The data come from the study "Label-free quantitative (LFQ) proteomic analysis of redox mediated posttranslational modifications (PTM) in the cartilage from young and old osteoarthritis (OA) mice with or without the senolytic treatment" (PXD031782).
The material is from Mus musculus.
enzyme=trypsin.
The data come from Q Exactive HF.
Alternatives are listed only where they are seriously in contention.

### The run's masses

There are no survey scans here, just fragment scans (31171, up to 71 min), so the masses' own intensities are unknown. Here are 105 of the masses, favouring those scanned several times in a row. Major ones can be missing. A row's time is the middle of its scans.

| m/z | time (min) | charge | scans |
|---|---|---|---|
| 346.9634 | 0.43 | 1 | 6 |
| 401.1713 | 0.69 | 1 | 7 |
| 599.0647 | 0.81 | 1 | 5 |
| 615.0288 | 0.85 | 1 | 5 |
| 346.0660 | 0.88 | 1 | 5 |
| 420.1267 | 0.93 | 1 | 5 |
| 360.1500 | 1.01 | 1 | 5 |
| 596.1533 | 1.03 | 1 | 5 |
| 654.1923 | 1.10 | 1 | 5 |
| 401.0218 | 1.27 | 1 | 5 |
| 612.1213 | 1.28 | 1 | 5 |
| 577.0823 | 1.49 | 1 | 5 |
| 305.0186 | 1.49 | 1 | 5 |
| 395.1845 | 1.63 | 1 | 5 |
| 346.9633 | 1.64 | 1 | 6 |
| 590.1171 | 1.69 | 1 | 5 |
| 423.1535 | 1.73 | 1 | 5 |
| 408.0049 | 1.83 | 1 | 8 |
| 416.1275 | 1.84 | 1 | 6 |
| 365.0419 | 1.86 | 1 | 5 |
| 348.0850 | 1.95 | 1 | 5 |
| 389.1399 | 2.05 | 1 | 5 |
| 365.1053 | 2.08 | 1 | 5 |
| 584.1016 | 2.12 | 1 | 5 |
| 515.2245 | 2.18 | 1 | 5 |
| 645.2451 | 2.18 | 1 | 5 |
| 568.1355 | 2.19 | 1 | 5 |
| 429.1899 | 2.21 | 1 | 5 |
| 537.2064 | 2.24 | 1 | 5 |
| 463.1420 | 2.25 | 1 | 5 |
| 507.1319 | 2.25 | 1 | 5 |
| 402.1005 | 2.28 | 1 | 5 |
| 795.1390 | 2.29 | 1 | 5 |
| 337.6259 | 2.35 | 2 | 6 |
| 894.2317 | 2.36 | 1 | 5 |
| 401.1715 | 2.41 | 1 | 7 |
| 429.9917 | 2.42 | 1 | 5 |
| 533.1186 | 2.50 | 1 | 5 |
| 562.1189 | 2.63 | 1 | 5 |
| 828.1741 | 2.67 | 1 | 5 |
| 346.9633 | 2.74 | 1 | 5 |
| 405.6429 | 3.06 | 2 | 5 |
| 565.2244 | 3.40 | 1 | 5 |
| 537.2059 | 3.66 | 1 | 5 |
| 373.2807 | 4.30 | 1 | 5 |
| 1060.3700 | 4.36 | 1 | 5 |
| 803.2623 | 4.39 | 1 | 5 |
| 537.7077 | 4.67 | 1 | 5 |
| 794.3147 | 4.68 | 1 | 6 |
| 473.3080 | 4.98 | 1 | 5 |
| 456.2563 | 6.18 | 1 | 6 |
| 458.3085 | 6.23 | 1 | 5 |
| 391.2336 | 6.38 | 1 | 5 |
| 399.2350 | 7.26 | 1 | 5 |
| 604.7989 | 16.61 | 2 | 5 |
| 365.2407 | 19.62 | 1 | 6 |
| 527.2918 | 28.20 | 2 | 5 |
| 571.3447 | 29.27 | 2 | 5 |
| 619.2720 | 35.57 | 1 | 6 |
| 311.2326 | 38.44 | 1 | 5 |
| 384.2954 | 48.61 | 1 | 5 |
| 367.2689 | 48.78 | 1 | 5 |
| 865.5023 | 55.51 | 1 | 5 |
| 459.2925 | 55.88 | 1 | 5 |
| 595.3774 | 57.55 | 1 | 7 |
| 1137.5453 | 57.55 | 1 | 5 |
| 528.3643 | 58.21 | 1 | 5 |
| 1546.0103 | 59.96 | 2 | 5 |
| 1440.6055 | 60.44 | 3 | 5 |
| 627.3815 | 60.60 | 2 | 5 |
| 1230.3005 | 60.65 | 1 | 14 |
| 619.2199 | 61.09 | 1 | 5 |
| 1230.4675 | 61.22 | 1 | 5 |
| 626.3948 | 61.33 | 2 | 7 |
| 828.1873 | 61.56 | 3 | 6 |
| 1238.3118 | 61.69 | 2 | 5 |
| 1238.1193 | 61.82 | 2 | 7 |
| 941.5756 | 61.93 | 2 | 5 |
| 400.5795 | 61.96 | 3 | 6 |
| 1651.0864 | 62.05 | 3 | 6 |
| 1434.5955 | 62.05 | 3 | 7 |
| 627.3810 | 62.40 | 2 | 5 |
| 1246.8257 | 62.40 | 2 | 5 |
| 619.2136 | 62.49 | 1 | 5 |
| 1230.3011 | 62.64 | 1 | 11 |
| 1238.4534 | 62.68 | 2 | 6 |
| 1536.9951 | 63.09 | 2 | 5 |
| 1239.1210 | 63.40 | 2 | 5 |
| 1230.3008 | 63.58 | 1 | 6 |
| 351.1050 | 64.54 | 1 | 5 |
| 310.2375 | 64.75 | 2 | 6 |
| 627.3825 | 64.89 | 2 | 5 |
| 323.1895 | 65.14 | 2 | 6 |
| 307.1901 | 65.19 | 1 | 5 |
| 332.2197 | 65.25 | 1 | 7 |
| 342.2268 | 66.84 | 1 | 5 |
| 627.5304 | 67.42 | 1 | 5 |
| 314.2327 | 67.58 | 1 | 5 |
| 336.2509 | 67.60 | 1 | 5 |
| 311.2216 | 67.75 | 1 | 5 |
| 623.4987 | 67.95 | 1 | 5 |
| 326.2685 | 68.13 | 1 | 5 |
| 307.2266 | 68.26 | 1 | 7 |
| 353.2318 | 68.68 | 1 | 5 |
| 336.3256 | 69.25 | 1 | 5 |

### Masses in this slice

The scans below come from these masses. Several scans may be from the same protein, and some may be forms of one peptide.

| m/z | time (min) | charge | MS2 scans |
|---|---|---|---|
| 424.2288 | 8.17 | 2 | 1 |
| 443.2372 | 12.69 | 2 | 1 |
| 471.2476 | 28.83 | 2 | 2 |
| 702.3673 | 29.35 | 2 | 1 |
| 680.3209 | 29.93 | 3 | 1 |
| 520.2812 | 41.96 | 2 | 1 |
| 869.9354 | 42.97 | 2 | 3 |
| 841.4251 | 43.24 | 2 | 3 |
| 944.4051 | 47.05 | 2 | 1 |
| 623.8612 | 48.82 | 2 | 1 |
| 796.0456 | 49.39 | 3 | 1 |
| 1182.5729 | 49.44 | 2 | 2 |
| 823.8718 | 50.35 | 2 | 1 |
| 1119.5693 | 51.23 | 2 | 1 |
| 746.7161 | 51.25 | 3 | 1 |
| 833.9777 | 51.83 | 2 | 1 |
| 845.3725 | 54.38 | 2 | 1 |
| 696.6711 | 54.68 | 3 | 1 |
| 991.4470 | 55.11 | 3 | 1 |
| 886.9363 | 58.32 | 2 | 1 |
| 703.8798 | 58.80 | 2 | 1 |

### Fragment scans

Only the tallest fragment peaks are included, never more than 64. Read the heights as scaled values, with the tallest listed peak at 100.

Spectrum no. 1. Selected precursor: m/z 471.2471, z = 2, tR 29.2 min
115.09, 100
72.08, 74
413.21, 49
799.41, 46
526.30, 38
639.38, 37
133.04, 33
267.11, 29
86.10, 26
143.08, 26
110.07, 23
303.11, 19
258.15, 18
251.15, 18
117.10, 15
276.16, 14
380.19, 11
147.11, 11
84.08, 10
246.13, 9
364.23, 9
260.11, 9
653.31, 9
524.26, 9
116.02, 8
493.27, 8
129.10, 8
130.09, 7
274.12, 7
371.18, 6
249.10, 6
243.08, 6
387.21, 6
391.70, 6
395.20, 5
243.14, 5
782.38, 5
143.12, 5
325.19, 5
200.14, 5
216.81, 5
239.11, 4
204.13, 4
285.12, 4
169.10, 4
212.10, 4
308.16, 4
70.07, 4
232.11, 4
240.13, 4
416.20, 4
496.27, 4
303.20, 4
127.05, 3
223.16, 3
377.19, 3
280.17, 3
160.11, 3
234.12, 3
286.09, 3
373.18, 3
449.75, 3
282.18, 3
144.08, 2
Peak assignments:
ion	m/z
immonium V	72.08
immonium K-NH3	84.08
immonium L/I	86.10
immonium H	110.07
a(1)	115.09
y(1)-H2O	129.10
y(1)-NH3	130.09
immonium C(cam)	133.04
b(1)	143.08
y(1)	147.11
internal-LH-CO	223.16
internal-HE-CO	239.11
internal-C(cam)L-CO	246.13
internal-HE-H2O	249.10
internal-LH	251.15
y(2)-H2O	258.15
internal-HE	267.11
internal-C(cam)L	274.12
y(2)	276.16
b(2)	303.11
internal-LLH	364.23
internal-LHE	380.19
internal-C(cam)LL	387.21
y(6)-NH3 2+	391.70
y(3)-H2O	395.20
y(3)	413.21
b(3)	416.20
internal-C(cam)LLH	524.26
y(4)	526.30
y(5)	639.38
y(6)-NH3	782.38
y(6)	799.41
Possible identities: {"(carb)-VC(cam)LLHEK": "85%"}
Source protein: Albumin (Alb, P07724)

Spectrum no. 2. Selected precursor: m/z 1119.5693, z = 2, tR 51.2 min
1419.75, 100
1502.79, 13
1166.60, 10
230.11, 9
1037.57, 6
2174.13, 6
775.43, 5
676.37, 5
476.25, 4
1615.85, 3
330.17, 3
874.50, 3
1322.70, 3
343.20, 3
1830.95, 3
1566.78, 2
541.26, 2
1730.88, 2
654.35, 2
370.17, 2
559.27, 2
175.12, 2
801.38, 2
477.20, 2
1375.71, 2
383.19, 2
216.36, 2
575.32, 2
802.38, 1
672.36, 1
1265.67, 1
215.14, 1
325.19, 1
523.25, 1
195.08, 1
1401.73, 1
Peak assignments:
ion	m/z
y(1)	175.12
internal-LT	215.14
b(2)	230.11
b(3)-H2O	325.19
internal-LTD	330.17
b(3)	343.20
internal-PGVE	383.19
y(4)	476.25
internal-TDLM(ox)	477.20
b(5)-H2O	541.26
b(5)	559.27
y(5)	575.32
b(6)-H2O	654.35
b(6)	672.36
y(6)	676.37
y(7)	775.43
b(7)-H2O	801.38
b(7)-NH3	802.38
y(8)	874.50
y(9)	1037.57
y(10)	1166.60
y(11)	1265.67
y(12)	1322.70
y(13)-H2O	1401.73
y(13)	1419.75
y(14)-CH4SO	1502.79
y(14)	1566.78
Possible identities: {"TQLTDLM(ox)PGVEYVVTVTAER": "99%"}
Source protein: Tenascin XB (Tnxb, A0A5F8MPH8)

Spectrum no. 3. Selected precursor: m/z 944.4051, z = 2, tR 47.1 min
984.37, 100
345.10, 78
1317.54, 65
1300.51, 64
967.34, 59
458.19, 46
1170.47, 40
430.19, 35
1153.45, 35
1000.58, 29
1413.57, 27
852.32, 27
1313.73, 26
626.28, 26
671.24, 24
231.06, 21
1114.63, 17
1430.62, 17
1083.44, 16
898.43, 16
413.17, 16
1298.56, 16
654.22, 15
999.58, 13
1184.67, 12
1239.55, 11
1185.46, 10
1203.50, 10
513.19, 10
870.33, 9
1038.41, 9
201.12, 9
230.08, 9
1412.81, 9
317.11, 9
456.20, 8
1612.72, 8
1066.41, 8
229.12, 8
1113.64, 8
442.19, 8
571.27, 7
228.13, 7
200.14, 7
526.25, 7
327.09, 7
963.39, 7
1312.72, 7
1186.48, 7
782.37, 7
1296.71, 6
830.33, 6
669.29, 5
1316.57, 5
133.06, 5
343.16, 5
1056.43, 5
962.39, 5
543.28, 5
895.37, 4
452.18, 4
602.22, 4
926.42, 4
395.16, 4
Peak assignments:
ion	m/z
y(1)	133.06
internal-NI-CO	200.14
internal-NI	228.13
internal-DN	230.08
b(2)	231.06
a(3)	317.11
b(3)-H2O	327.09
internal-DNI	343.16
b(3)	345.10
a(4)	430.19
internal-PTDQ	442.19
b(4)	458.19
a(5)	543.28
b(5)	571.27
internal-PTDQC(cam)	602.22
y(5)-NH3	654.22
y(5)	671.24
y(8)-NH3	967.34
y(8)	984.37
y(9)-NH3	1066.41
y(9)	1083.44
y(10)-NH3	1153.45
y(10)	1170.47
y(11)-NH3	1300.51
y(11)	1317.54
y(12)	1430.62
Possible identities: {"DDNIIFSVPTDQC(cam)IDN with a sodium ion in place of a proton (+21.982 Da) (unlocalised)": "85%"}
Source protein: Neutrophil gelatinase-associated lipocalin (Lcn2, P11672)

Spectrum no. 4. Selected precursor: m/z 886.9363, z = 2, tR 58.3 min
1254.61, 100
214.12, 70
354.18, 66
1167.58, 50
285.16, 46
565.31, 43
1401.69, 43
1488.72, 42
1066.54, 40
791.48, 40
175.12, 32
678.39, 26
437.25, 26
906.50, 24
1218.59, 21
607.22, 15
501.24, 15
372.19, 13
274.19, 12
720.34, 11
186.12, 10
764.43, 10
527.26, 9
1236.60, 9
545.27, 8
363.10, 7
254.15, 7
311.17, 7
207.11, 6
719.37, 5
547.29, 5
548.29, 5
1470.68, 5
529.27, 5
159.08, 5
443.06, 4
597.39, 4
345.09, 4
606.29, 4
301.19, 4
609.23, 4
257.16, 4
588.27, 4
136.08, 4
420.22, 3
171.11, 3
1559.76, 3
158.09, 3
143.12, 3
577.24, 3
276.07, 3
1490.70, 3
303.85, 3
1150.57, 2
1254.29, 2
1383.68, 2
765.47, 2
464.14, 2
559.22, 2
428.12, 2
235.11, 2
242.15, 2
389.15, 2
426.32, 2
Peak assignments:
ion	m/z
immonium Y	136.08
y(1)-NH3	158.09
internal-AS	159.08
y(1)	175.12
a(2)	186.12
internal-SF-CO	207.11
b(2)	214.12
internal-SF	235.11
internal-IQ	242.15
a(3)	257.16
y(2)	274.19
internal-C(cam)D	276.07
b(3)	285.16
b(4)-H2O	354.18
b(4)	372.19
internal-C(cam)DL	389.15
y(3)-NH3	420.22
y(3)	437.25
internal-STC(cam)D	464.14
b(5)-H2O	501.24
y(4)-NH3	548.29
y(4)	565.31
b(6)-H2O	588.27
b(6)	606.29
y(5)	678.39
y(6)	791.48
y(7)	906.50
y(8)	1066.54
y(9)	1167.58
y(10)-H2O	1236.60
y(10)	1254.61
y(11)-H2O	1383.68
y(11)	1401.69
y(12)	1488.72
y(13)	1559.76
Possible identities: {"(carb)-GLASFSTC(cam)DLIQYVR": "90%"}
Source protein: Collagen alpha-6(VI) chain (Col6a6, Q8C6K9)

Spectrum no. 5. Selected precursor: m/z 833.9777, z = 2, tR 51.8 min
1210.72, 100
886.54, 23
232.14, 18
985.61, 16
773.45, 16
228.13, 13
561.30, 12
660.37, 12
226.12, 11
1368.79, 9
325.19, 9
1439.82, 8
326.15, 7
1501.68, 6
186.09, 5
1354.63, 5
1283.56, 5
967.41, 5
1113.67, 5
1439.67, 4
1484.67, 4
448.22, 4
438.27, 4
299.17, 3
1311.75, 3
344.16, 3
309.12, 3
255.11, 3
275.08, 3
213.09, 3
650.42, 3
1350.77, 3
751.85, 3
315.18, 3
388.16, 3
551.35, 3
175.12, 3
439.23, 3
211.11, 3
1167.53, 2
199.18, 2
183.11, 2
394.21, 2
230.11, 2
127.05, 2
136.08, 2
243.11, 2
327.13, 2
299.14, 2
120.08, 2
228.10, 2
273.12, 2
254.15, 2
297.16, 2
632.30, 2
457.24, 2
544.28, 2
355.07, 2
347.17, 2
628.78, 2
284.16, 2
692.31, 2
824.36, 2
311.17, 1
Peak assignments:
ion	m/z
y(1)	175.12
internal-NA	186.09
b(2)-NH3	211.11
internal-PQ	226.12
b(2)	228.13
internal-AGT	230.11
y(2)	232.14
internal-NAG	243.11
b(3)	299.17
internal-PQV	325.19
internal-NAGT	344.16
y(3)	347.17
internal-PQVL	438.27
b(5)-H2O	439.23
y(4)	448.22
b(5)	457.24
internal-PQVLL	551.35
y(5)	561.30
internal-PQVLLV	650.42
y(6)	660.37
y(7)	773.45
y(8)	886.54
y(9)	985.61
y(10)	1113.67
y(11)	1210.72
y(12)	1311.75
y(13)-H2O	1350.77
y(13)	1368.79
y(14)	1439.82
Possible identities: {"INAGTPQVLLVLTDGR": "99%"}
Source protein: Collagen alpha-6(VI) chain (Col6a6, Q8C6K9)

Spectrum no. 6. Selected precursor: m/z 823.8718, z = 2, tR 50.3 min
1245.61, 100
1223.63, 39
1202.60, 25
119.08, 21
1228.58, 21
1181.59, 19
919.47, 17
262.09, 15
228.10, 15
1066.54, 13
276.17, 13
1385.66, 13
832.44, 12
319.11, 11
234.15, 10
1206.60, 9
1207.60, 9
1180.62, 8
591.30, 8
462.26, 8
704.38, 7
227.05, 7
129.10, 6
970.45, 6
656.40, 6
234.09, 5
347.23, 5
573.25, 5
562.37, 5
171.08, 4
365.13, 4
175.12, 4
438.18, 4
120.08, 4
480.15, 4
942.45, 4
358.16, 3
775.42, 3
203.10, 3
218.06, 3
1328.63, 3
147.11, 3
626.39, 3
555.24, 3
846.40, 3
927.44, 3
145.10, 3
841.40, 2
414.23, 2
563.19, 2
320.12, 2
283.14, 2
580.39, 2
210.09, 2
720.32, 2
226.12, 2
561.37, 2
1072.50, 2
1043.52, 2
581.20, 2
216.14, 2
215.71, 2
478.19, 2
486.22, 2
Peak assignments:
ion	m/z
immonium F	120.08
y(1)-H2O	129.10
y(1)	147.11
y(2)-H2O	216.14
a(2)	234.09
y(2)	234.15
b(2)	262.09
b(3)	319.11
y(3)	347.23
internal-LED	358.16
internal-C(cam)GF	365.13
y(4)	462.26
internal-C(cam)GFD	480.15
b(5)-H2O	563.19
b(5)	581.20
y(5)	591.30
y(6)	704.38
y(7)	775.42
y(8)	832.44
y(9)	919.47
y(10)	1066.54
y(12)	1328.63
y(13)	1385.66
Possible identities: {"TC(cam)GFDFSGALEDISK": "99%"}
Source protein: Aspartate aminotransferase, mitochondrial (Got2, P05202)

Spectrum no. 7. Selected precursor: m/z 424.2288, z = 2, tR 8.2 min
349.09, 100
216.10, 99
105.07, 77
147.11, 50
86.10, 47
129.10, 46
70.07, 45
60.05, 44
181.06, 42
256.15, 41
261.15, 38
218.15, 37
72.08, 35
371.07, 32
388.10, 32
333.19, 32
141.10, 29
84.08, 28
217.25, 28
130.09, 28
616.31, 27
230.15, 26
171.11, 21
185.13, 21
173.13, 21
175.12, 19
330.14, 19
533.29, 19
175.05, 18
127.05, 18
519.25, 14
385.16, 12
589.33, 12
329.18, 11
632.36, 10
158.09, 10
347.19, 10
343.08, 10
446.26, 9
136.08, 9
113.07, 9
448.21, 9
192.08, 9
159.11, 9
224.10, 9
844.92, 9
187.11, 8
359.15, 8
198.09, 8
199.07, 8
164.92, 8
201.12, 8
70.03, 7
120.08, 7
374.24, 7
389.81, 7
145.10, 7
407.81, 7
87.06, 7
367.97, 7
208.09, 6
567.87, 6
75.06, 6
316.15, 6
Peak assignments:
ion	m/z
a(1)	60.05
immonium V	72.08
immonium K-NH3	84.08
y(1)-H2O	129.10
y(1)-NH3	130.09
y(1)	147.11
b(2)-H2O	198.09
b(2)-NH3	199.07
y(2)-NH3	201.12
b(2)	216.10
y(2)	218.15
y(3)-H2O	329.18
y(3)	347.19
y(4)	446.26
y(5)	533.29
y(6)	632.36
Possible identities: {"SQVSVEAK": "99%"}
Source protein: Tenascin XB (Tnxb, A0A5F8MPH8)

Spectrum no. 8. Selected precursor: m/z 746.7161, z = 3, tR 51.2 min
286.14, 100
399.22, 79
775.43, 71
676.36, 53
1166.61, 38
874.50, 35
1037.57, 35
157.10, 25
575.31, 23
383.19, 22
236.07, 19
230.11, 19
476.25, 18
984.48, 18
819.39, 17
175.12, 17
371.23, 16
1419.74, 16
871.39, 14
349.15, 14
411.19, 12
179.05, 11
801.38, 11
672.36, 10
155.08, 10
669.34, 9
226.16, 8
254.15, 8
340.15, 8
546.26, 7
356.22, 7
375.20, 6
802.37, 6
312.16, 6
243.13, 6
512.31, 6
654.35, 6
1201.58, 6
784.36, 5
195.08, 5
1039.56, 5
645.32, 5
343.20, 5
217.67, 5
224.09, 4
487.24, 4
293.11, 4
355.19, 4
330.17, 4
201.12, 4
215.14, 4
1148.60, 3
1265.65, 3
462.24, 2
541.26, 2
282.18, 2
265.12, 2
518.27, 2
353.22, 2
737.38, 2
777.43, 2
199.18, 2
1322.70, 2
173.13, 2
Same neutral mass as scan 2, in a different charge state and at about the same time. The peaks in common include scan 2's y(5), y(6), y(7), y(8), y(9), y(10), y(12) and y(13).
Peak assignments:
ion	m/z
internal-PG	155.08
internal-GV	157.10
internal-VT-CO	173.13
y(1)	175.12
internal-VT	201.12
internal-LT	215.14
b(2)	230.11
internal-PGV	254.15
internal-EY-CO	265.12
internal-GVE	286.14
internal-EY	293.11
internal-LTD-H2O	312.16
internal-LTD	330.17
b(3)	343.20
y(3)	375.20
internal-PGVE	383.19
y(4)	476.25
b(5)-H2O	541.26
internal-PGVEY	546.26
y(5)	575.31
internal-PGVEYV	645.32
b(6)-H2O	654.35
b(6)	672.36
y(6)	676.36
y(7)	775.43
b(7)-H2O	801.38
b(7)-NH3	802.37
b(7)	819.39
y(8)	874.50
y(9)	1037.57
y(10)-H2O	1148.60
y(10)	1166.61
b(11)	1201.58
y(12)	1322.70
y(13)	1419.74
Possible identities: {"TQLTDLM(ox)PGVEYVVTVTAER": "99%"}
Source protein: Tenascin XB (Tnxb, A0A5F8MPH8)

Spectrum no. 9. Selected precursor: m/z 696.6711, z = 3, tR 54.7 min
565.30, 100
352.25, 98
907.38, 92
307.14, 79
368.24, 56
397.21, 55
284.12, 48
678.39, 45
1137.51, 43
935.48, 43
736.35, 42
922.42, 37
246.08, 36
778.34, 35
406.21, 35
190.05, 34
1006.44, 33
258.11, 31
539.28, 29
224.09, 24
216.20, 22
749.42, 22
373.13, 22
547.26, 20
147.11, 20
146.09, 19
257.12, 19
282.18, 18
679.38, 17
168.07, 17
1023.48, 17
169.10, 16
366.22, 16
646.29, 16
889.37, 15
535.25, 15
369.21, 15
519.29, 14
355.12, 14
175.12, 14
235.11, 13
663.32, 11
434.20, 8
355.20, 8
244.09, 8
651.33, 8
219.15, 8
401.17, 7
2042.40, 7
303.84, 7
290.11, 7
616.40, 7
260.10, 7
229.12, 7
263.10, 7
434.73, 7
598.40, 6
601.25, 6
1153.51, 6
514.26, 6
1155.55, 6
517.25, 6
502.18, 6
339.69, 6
Peak assignments:
ion	m/z
y(1)	147.11
b(2)	169.10
internal-DL	229.12
internal-DF-CO	235.11
internal-DQ	244.09
internal-QE	258.11
internal-VC(cam)	260.10
internal-DF	263.10
internal-LPA	282.18
b(3)	284.12
y(2)-NH3	290.11
y(2)	307.14
internal-EDQ-H2O	355.12
a(4)	369.21
internal-EDQ	373.13
b(4)	397.21
y(3)	406.21
internal-EDQE	502.18
y(4)-H2O	517.25
y(4)	535.25
internal-PAIAAD	539.28
b(6)	565.30
y(5)-NH3	646.29
y(5)	663.32
b(7)	678.39
b(8)	749.42
y(6)	778.34
y(7)-H2O	889.37
y(7)	907.38
b(10)	935.48
y(8)	1006.44
y(9)	1153.51
Possible identities: {"PADLPAIAADFVEDQEVC(cam)K": "99%"}
Source protein: Albumin (Alb, P07724)

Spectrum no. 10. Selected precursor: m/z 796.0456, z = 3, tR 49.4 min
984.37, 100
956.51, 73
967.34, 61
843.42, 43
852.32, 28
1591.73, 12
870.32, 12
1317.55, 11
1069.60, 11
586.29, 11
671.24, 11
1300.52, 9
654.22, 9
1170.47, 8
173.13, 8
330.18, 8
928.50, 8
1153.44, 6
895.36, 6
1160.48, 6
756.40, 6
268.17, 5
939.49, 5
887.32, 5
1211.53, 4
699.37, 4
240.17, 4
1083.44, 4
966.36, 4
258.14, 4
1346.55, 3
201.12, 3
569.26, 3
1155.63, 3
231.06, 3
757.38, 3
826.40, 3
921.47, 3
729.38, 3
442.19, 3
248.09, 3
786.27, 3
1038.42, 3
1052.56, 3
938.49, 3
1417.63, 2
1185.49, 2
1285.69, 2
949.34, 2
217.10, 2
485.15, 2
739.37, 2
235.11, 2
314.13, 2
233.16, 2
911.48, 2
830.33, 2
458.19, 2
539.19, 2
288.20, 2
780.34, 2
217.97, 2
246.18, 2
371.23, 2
Compared with scan 3, the neutral mass is about 498.32 Da heavier. The peaks in common include scan 3's y(5), y(8), y(9), y(10) and y(11). Moved by the same mass: that scan's b(2) to 729.38 (b(7) here), b(3) to 843.42 (b(8) here), b(4) to 956.51 (b(9) here), b(5) to 1069.60 (b(10) here).
Peak assignments:
ion	m/z
a(2)	173.13
b(2)	201.12
internal-FS-H2O	217.10
internal-DD	231.06
internal-FS	235.11
b(3)	258.14
internal-PTD	314.13
b(4)	371.23
internal-PTDQ	442.19
internal-DDNI	458.19
internal-QC(cam)ID(na)	539.19
y(5)-NH3	654.22
y(5)	671.24
b(7)	729.38
y(6)	786.27
b(8)-NH3	826.40
b(8)	843.42
y(7)	887.32
b(9)-H2O	938.49
b(9)-NH3	939.49
b(9)	956.51
y(8)-H2O	966.36
y(8)-NH3	967.34
y(8)	984.37
b(10)-NH3	1052.56
b(10)	1069.60
y(9)	1083.44
y(10)-NH3	1153.44
y(10)	1170.47
b(12)-H2O	1285.69
y(11)-NH3	1300.52
y(11)	1317.55
Possible identities: {"SLGLKDDNIIFSVPTDQC(cam)IDN + a sodium ion in place of a proton (+21.982 Da) (site open)": "90%"}
Source protein: Neutrophil gelatinase-associated lipocalin (Lcn2, P11672)

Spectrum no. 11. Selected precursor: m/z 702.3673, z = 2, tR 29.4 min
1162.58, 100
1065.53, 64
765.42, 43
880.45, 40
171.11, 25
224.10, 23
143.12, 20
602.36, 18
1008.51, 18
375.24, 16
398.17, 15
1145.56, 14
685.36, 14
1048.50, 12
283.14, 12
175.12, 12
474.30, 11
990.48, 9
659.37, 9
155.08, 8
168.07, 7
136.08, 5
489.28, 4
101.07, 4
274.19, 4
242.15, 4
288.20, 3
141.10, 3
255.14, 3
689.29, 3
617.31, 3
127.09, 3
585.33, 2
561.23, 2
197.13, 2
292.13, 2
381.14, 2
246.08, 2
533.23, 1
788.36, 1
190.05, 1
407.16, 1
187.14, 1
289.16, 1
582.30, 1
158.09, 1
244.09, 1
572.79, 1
Peak assignments:
ion	m/z
immonium Q	101.07
internal-PG-CO	127.09
immonium Y	136.08
a(2)	143.12
internal-PG	155.08
y(1)-NH3	158.09
b(2)	171.11
y(1)	175.12
b(3)	242.15
internal-QD	244.09
y(2)	274.19
internal-PGQ	283.14
internal-YQ	292.13
y(3)	375.24
internal-PGQD	398.17
internal-QDY	407.16
y(4)	474.30
internal-PGQDY	561.23
y(10)-H2O 2+	572.79
y(5)-NH3	585.33
y(5)	602.36
y(11) 2+	617.31
internal-PGQDYQ	689.29
y(6)	765.42
y(7)	880.45
y(8)	1008.51
y(9)-NH3	1048.50
y(9)	1065.53
y(10)-NH3	1145.56
y(10)	1162.58
Possible identities: {"GLAPGQDYQVTVR": "99%"}
Source protein: Tenascin XB (Tnxb, A0A5F8MPH8)

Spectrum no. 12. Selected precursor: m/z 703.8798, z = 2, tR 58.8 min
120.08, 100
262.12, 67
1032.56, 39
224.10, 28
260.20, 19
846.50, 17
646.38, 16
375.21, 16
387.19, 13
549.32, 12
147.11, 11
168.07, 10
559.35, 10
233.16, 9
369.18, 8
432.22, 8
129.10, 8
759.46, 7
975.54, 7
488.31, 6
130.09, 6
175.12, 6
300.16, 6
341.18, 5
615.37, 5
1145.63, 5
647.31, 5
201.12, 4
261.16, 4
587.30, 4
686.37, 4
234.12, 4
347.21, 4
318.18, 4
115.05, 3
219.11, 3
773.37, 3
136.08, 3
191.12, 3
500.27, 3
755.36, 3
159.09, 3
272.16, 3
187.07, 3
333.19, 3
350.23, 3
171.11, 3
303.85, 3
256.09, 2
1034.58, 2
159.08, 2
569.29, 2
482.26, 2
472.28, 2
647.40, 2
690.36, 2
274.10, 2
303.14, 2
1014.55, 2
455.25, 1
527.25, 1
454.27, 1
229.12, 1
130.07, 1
Peak assignments:
ion	m/z
b(1)	115.05
immonium F	120.08
y(1)-H2O	129.10
y(1)-NH3	130.09
y(1)	147.11
internal-SA	159.08
internal-LG	171.11
internal-GE	187.07
internal-SI	201.12
internal-LD	229.12
internal-FL-CO	233.16
a(2)	234.12
internal-GES-H2O	256.09
y(2)	260.20
internal-FL	261.16
b(2)	262.12
internal-ISA	272.16
internal-GES	274.10
internal-LGE	300.16
internal-FLG	318.18
a(3)	347.21
b(3)	375.21
internal-LGES	387.19
b(4)	432.22
y(4)	488.31
y(5)	559.35
y(6)	646.38
y(7)	759.46
y(8)	846.50
y(9)	975.54
y(10)-H2O	1014.55
y(10)	1032.56
y(11)	1145.63
Possible identities: {"(carb)-AFLGESISALDIK": "85%"}
Source protein: Collagen alpha-6(VI) chain (Col6a6, Q8C6K9)

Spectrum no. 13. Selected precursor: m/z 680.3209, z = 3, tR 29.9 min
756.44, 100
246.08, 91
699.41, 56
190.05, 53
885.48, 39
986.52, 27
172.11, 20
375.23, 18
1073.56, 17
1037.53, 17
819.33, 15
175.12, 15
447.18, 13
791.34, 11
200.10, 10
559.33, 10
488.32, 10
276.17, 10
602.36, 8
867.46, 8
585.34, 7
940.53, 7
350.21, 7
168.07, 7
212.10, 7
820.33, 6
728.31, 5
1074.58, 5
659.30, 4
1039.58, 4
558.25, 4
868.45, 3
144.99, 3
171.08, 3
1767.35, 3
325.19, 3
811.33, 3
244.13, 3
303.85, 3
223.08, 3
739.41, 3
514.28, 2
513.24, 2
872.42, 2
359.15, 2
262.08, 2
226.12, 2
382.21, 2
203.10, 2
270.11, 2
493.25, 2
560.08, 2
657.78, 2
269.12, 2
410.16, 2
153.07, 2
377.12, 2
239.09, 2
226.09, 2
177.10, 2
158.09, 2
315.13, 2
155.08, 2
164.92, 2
Peak assignments:
ion	m/z
internal-GP	155.08
y(1)-NH3	158.09
a(2)	172.11
y(1)	175.12
b(2)	200.10
internal-PN	212.10
internal-DK	244.13
internal-TC(cam)	262.08
internal-GPN	269.12
y(2)	276.17
b(3)	315.13
internal-PNL	325.19
y(6) 2+	350.21
y(3)	375.23
internal-GPNL	382.21
b(7) 2+	410.16
y(4)	488.32
b(5)	558.25
y(5)-NH3	585.34
y(5)	602.36
b(6)	659.30
y(6)	699.41
y(7)-NH3	739.41
y(7)	756.44
a(7)	791.34
b(7)	819.33
y(8)-H2O	867.46
y(8)-NH3	868.45
y(8)	885.48
y(9)	986.52
y(10)	1073.56
Possible identities: {"(cam)-AADKDTC(cam)FSTEGPNLVTR": "75%"}
Source protein: Albumin (Alb, P07724), if the peptide is right

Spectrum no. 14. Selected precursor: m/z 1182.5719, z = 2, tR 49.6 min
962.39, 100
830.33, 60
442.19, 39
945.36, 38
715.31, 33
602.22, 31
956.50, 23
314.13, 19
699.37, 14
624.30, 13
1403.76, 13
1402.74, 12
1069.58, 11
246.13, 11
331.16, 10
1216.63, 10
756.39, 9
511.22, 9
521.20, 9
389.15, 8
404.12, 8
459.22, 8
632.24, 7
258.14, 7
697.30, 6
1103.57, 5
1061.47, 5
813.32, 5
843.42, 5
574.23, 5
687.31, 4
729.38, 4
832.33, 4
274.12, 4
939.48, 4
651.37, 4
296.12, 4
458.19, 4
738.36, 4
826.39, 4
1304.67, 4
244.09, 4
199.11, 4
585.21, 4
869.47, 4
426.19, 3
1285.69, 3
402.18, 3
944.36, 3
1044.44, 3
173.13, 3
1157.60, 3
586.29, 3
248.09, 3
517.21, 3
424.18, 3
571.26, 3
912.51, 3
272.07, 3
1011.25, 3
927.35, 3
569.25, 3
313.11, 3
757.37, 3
Compared with scan 10, the neutral mass is about 21.99 Da lighter. Shared peaks include that scan's b(3), b(7), b(8), b(9) and b(10). Shifted by that mass: scan 10's y(8) to 962.39, y(9) to 1061.47.
Peak assignments:
ion	m/z
a(2)	173.13
y(2)	248.09
b(3)	258.14
internal-PTD-H2O	296.12
internal-PTD	314.13
internal-C(cam)ID	389.15
internal-QC(cam)I	402.18
internal-DQC(cam)	404.12
internal-PTDQ	442.19
internal-DDNI	458.19
internal-DQC(cam)I	517.21
y(4)	521.20
internal-PTDQC(cam)	602.22
y(5)-NH3	632.24
internal-PTDQC(cam)I	715.31
b(7)	729.38
b(8)-NH3	826.39
b(8)	843.42
b(9)-NH3	939.48
y(8)-NH3	945.36
b(9)	956.50
y(8)	962.39
y(9)-NH3	1044.44
y(9)	1061.47
b(10)	1069.58
b(11)	1216.63
b(12)-H2O	1285.69
b(13)	1402.74
b(13) isotope	1403.76
Possible identities: {"SLGLKDDNIIFSVPTDQC(cam)IDN": "99%"}
Source protein: Neutrophil gelatinase-associated lipocalin (Lcn2, P11672)

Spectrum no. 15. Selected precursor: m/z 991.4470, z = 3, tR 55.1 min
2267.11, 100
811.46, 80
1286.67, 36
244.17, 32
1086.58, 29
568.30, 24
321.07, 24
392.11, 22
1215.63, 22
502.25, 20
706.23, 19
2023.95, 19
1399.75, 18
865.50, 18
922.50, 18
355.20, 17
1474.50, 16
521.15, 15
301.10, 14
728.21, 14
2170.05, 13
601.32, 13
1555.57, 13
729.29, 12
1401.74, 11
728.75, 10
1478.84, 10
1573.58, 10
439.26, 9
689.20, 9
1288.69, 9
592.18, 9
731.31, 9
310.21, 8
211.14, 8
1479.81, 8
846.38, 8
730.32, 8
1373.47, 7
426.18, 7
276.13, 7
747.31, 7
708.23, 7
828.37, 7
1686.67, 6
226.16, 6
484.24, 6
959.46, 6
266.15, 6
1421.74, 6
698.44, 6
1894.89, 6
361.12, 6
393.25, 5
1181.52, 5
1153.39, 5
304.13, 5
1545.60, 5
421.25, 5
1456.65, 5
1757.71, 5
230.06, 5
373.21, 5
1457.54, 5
Peak assignments: no assignments
Possible identities: unassigned

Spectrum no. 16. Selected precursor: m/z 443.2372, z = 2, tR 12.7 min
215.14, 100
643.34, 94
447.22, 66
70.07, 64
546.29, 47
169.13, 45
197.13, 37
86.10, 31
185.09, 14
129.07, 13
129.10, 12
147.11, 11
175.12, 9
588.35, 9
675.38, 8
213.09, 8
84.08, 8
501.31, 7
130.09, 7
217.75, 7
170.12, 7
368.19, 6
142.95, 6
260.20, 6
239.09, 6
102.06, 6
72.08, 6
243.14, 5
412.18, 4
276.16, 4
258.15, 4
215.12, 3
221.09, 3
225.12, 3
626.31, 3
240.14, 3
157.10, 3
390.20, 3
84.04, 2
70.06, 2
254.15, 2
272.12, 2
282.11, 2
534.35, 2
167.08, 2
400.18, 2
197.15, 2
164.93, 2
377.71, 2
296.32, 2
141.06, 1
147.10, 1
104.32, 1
Peak assignments:
ion	m/z
immonium P	70.07
immonium V	72.08
immonium E-H2O	84.04
immonium K-NH3	84.08
immonium L/I	86.10
a(1)	102.06
y(1)-H2O	129.10
y(1)-NH3	130.09
y(1)	147.11
internal-VG	157.10
internal-PV-CO	169.13
internal-PV	197.13
a(2)	215.14
b(2)-H2O	225.12
b(2)	243.14
internal-PVG	254.15
y(2)-H2O	258.15
y(2)	276.16
internal-PVGN	368.19
y(3)	390.20
internal-VGNE	400.18
y(4)	447.22
y(5)	546.29
y(6)-NH3	626.31
y(6)	643.34
Possible identities: {"EIPVGNEK": "99%"}
Source protein: Cathepsin K (Ctsk, P55097)

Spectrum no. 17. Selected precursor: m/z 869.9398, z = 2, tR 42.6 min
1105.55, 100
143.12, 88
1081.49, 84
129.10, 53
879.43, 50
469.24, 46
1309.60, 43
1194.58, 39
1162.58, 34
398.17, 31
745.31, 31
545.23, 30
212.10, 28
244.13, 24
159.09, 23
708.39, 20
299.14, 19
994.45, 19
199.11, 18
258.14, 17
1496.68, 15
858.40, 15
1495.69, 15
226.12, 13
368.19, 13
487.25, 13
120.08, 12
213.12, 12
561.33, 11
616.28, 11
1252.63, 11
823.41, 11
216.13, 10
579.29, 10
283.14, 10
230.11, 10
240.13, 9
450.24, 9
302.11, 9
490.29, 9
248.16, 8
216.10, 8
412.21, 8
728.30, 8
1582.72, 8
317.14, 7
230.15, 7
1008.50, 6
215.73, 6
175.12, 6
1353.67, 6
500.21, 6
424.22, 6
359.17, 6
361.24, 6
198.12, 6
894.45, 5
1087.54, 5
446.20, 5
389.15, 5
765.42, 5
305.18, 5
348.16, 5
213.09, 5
Peak assignments:
ion	m/z
immonium F	120.08
y(1)-H2O	129.10
a(1)	143.12
a(2)	230.15
b(2)-H2O	240.13
y(2)	248.16
b(2)	258.14
internal-PNA	283.14
internal-SQT-H2O	299.14
internal-SQT	317.14
internal-FAE	348.16
internal-FPN	359.17
y(3)	361.24
b(3)-H2O	368.19
internal-PNAD	398.17
y(7) 2+	412.21
b(4)-H2O	469.24
b(4)	487.25
y(4)	490.29
internal-PNADF	545.23
y(5)	561.33
internal-PNADFA	616.28
y(6)	708.39
y(7)	823.41
y(8)	894.45
y(9)	1008.50
y(10)-H2O	1087.54
y(10)	1105.55
y(11)	1252.63
y(12)	1353.67
Possible identities: {"(cam)-LSQTFPNADFAEITK": "70%"}
Source protein: Albumin (Alb, P07724), if the peptide is right

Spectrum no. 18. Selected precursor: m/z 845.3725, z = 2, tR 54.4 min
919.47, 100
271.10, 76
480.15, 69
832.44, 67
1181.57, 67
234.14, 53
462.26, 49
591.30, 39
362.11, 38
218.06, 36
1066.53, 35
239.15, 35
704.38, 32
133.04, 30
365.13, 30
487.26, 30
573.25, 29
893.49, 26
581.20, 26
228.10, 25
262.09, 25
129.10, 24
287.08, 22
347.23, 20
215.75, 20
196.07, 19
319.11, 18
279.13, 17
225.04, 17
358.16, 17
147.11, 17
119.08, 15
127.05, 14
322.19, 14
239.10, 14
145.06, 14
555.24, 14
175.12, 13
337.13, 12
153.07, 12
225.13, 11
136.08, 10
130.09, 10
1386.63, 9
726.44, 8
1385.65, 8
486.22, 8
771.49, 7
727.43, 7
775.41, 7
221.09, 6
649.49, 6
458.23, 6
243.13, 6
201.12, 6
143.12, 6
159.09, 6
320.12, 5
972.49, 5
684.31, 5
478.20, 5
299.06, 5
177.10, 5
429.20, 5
Relative to scan 6, this peptide measures about 43.00 Da heavier. Shared peaks include scan 6's y(4), y(5), y(6), y(7), y(8), y(9), y(10) and y(13). Moved by the same mass: that scan's b(3) to 362.11.
Peak assignments:
ion	m/z
y(1)-H2O	129.10
y(1)-NH3	130.09
immonium C(cam)	133.04
b(1)	145.06
y(1)	147.11
internal-IS	201.12
internal-C(cam)G	218.06
y(2)	234.14
internal-LE	243.13
b(2)-H2O	287.08
internal-GFD	320.12
y(3)	347.23
internal-LED	358.16
b(3)	362.11
internal-C(cam)GF	365.13
y(4)	462.26
internal-C(cam)GFD	480.15
y(5)	591.30
y(6)	704.38
y(7)	775.41
y(8)	832.44
y(9)	919.47
y(10)	1066.53
y(11)	1181.57
y(13)	1385.65
Possible identities: {"(carb)-TC(cam)GFDFSGALEDISK": "90%"}
Source protein: Aspartate aminotransferase, mitochondrial (Got2, P05202)

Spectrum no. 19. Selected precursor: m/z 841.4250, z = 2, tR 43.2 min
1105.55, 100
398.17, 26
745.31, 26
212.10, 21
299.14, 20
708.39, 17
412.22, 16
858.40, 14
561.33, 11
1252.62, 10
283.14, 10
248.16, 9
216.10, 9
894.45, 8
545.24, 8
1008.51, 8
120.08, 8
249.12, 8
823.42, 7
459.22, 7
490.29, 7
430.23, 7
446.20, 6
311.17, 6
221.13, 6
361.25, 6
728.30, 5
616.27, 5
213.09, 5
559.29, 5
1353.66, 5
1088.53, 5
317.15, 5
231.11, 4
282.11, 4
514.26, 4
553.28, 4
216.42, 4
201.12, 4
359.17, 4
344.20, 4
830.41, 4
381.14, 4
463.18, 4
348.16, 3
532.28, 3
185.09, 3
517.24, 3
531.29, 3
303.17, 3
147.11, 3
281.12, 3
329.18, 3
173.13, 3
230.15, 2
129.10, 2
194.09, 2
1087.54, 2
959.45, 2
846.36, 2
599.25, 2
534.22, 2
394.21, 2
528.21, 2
Peak assignments:
ion	m/z
immonium F	120.08
y(1)-H2O	129.10
y(1)	147.11
a(2)	173.13
b(2)	201.12
internal-PN	212.10
internal-SQ	216.10
internal-TF-CO	221.13
y(2)-H2O	230.15
internal-TF-H2O	231.11
y(2)	248.16
internal-TF	249.12
internal-PNA	283.14
internal-SQT-H2O	299.14
b(3)-H2O	311.17
internal-SQT	317.15
b(3)	329.18
internal-FAE	348.16
internal-FPN	359.17
y(3)	361.25
internal-PNAD	398.17
y(7) 2+	412.22
b(4)	430.23
internal-DFAE	463.18
y(4)	490.29
internal-PNADF	545.24
y(10) 2+	553.28
b(5)-H2O	559.29
y(5)	561.33
internal-PNADFA	616.27
y(6)	708.39
y(7)	823.42
y(8)	894.45
y(9)	1008.51
y(10)-H2O	1087.54
y(10)-NH3	1088.53
y(10)	1105.55
y(11)	1252.62
y(12)	1353.66
Possible identities: {"LSQTFPNADFAEITK": "99%"}
Source protein: Albumin (Alb, P07724)

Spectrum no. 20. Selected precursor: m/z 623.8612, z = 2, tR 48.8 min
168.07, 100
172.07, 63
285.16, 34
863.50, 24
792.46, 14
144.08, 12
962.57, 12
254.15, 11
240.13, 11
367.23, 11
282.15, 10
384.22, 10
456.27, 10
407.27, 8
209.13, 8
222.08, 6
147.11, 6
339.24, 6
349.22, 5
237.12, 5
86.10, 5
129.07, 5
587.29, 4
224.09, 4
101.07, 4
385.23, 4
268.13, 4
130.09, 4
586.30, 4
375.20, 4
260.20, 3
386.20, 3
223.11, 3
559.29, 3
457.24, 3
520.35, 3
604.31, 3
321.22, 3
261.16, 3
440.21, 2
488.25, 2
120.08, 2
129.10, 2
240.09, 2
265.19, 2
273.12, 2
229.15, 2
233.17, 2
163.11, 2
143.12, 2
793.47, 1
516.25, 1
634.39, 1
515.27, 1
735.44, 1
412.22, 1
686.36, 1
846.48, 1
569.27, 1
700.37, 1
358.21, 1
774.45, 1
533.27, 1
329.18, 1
Peak assignments:
ion	m/z
immonium L/I	86.10
immonium Q	101.07
immonium F	120.08
internal-AG	129.07
y(1)-H2O	129.10
y(1)-NH3	130.09
a(1)	144.08
y(1)	147.11
b(1)	172.07
internal-LF-CO	233.17
y(2)	260.20
internal-LF	261.16
b(2)-NH3	268.13
internal-GTN	273.12
b(2)	285.16
internal-TNL	329.18
internal-NLF	375.20
b(3)	384.22
internal-GTNL	386.20
y(3)	407.27
y(4)	520.35
y(5)	634.39
y(6)	735.44
y(7)-H2O	774.45
y(7)	792.46
y(8)-NH3	846.48
y(8)	863.50
y(9)	962.57
Possible identities: {"(carb)-QIVAGTNLFIK": "90%"}
Source protein: Cystatin-B (Cstb, Q62426)

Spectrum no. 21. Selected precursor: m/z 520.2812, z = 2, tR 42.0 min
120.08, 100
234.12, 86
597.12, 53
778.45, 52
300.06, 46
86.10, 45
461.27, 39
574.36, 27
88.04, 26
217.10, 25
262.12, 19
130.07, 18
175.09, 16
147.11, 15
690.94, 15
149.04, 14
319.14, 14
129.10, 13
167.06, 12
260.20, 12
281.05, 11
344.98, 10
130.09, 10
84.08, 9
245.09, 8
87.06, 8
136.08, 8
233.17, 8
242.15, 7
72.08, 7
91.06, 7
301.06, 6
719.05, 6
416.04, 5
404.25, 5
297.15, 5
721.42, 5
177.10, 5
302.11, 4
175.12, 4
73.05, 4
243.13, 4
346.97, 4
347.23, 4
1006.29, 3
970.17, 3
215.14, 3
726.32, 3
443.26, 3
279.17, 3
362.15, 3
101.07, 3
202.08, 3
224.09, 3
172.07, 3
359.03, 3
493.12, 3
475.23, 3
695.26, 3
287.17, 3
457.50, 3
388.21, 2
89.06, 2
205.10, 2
Peak assignments:
ion	m/z
immonium K-NH3	84.08
immonium L/I	86.10
a(1)	87.06
immonium F	120.08
y(1)-H2O	129.10
y(1)-NH3	130.09
y(1)	147.11
internal-FG-CO	177.10
internal-GGS	202.08
internal-FG	205.10
a(2)	234.12
b(2)-NH3	245.09
y(2)	260.20
b(2)	262.12
y(6)-NH3 2+	279.17
b(3)-NH3	302.11
b(3)	319.14
y(3)	347.23
y(4)	404.25
y(5)-H2O	443.26
y(5)	461.27
y(6)	574.36
y(7)	721.42
y(8)	778.45
Possible identities: {"NFGFIGGSLK": "99%"}
Source protein: Collagen alpha-6(VI) chain (Col6a6, Q8C6K9) (or a close relative)

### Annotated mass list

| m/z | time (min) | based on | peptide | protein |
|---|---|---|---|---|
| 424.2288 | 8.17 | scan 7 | SQVSVEAK | Tnxb |
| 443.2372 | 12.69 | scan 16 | EIPVGNEK | Ctsk |
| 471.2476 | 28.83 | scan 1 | (carb)-VC(cam)LLHEK | Alb |
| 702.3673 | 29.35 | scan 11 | GLAPGQDYQVTVR | Tnxb |
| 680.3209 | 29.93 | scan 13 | (cam)-AADKDTC(cam)FSTEGPNLVTR (uncertain) | Alb, if the peptide is right |
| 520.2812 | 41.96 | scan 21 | NFGFIGGSLK | Col6a6 (or a close relative) |
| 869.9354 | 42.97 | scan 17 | (cam)-LSQTFPNADFAEITK (uncertain) | Alb, if the peptide is right |
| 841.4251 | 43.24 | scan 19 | LSQTFPNADFAEITK | Alb |
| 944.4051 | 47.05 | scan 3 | DDNIIFSVPTDQC(cam)IDN with a sodium ion in place of a proton (+21.982 Da); the site is not settled | Lcn2 |
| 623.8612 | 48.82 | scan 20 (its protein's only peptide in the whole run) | (carb)-QIVAGTNLFIK | Cstb (rests on one peptide) |
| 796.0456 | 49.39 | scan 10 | SLGLKDDNIIFSVPTDQC(cam)IDN and a sodium ion in place of a proton (+21.982 Da), position not fixed by the fragments | Lcn2 |
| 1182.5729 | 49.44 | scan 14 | SLGLKDDNIIFSVPTDQC(cam)IDN | Lcn2 |
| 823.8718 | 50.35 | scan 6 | TC(cam)GFDFSGALEDISK | Got2 |
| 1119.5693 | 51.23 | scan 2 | TQLTDLM(ox)PGVEYVVTVTAER | Tnxb |
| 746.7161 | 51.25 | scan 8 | TQLTDLM(ox)PGVEYVVTVTAER | Tnxb |
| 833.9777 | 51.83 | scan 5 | INAGTPQVLLVLTDGR | Col6a6 |
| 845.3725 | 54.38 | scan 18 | (carb)-TC(cam)GFDFSGALEDISK | Got2 |
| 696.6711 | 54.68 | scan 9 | PADLPAIAADFVEDQEVC(cam)K | Alb |
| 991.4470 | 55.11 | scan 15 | no label | - |
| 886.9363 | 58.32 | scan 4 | (carb)-GLASFSTC(cam)DLIQYVR | Col6a6 |
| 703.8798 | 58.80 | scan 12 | (carb)-AFLGESISALDIK | Col6a6 |

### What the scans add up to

- Scans 1, 9 and 19: 3 peptides of Albumin (Alb, P07724). These scans cover residues 243-257, 323-341 and 484-490 of its 608 residues. Scans 13 and 17 may belong here too.
- Scans 2, 7, 8 and 11: 3 peptides of Tenascin XB (Tnxb, A0A5F8MPH8). These scans cover residues 796-808, 880-899 and 1978-1985 of its 4356 residues.
- Scans 3, 10 and 14: 2 peptides of Neutrophil gelatinase-associated lipocalin (Lcn2, P11672). These scans cover residues 180-200 of its 200 residues.
- Scans 4, 5, 12 and 21: 4 peptides of Collagen alpha-6(VI) chain (Col6a6, Q8C6K9). These scans cover residues 96-105, 249-261, 1097-1112 and 1724-1738 of its 2265 residues. 1 of the peptides could also come from a close relative.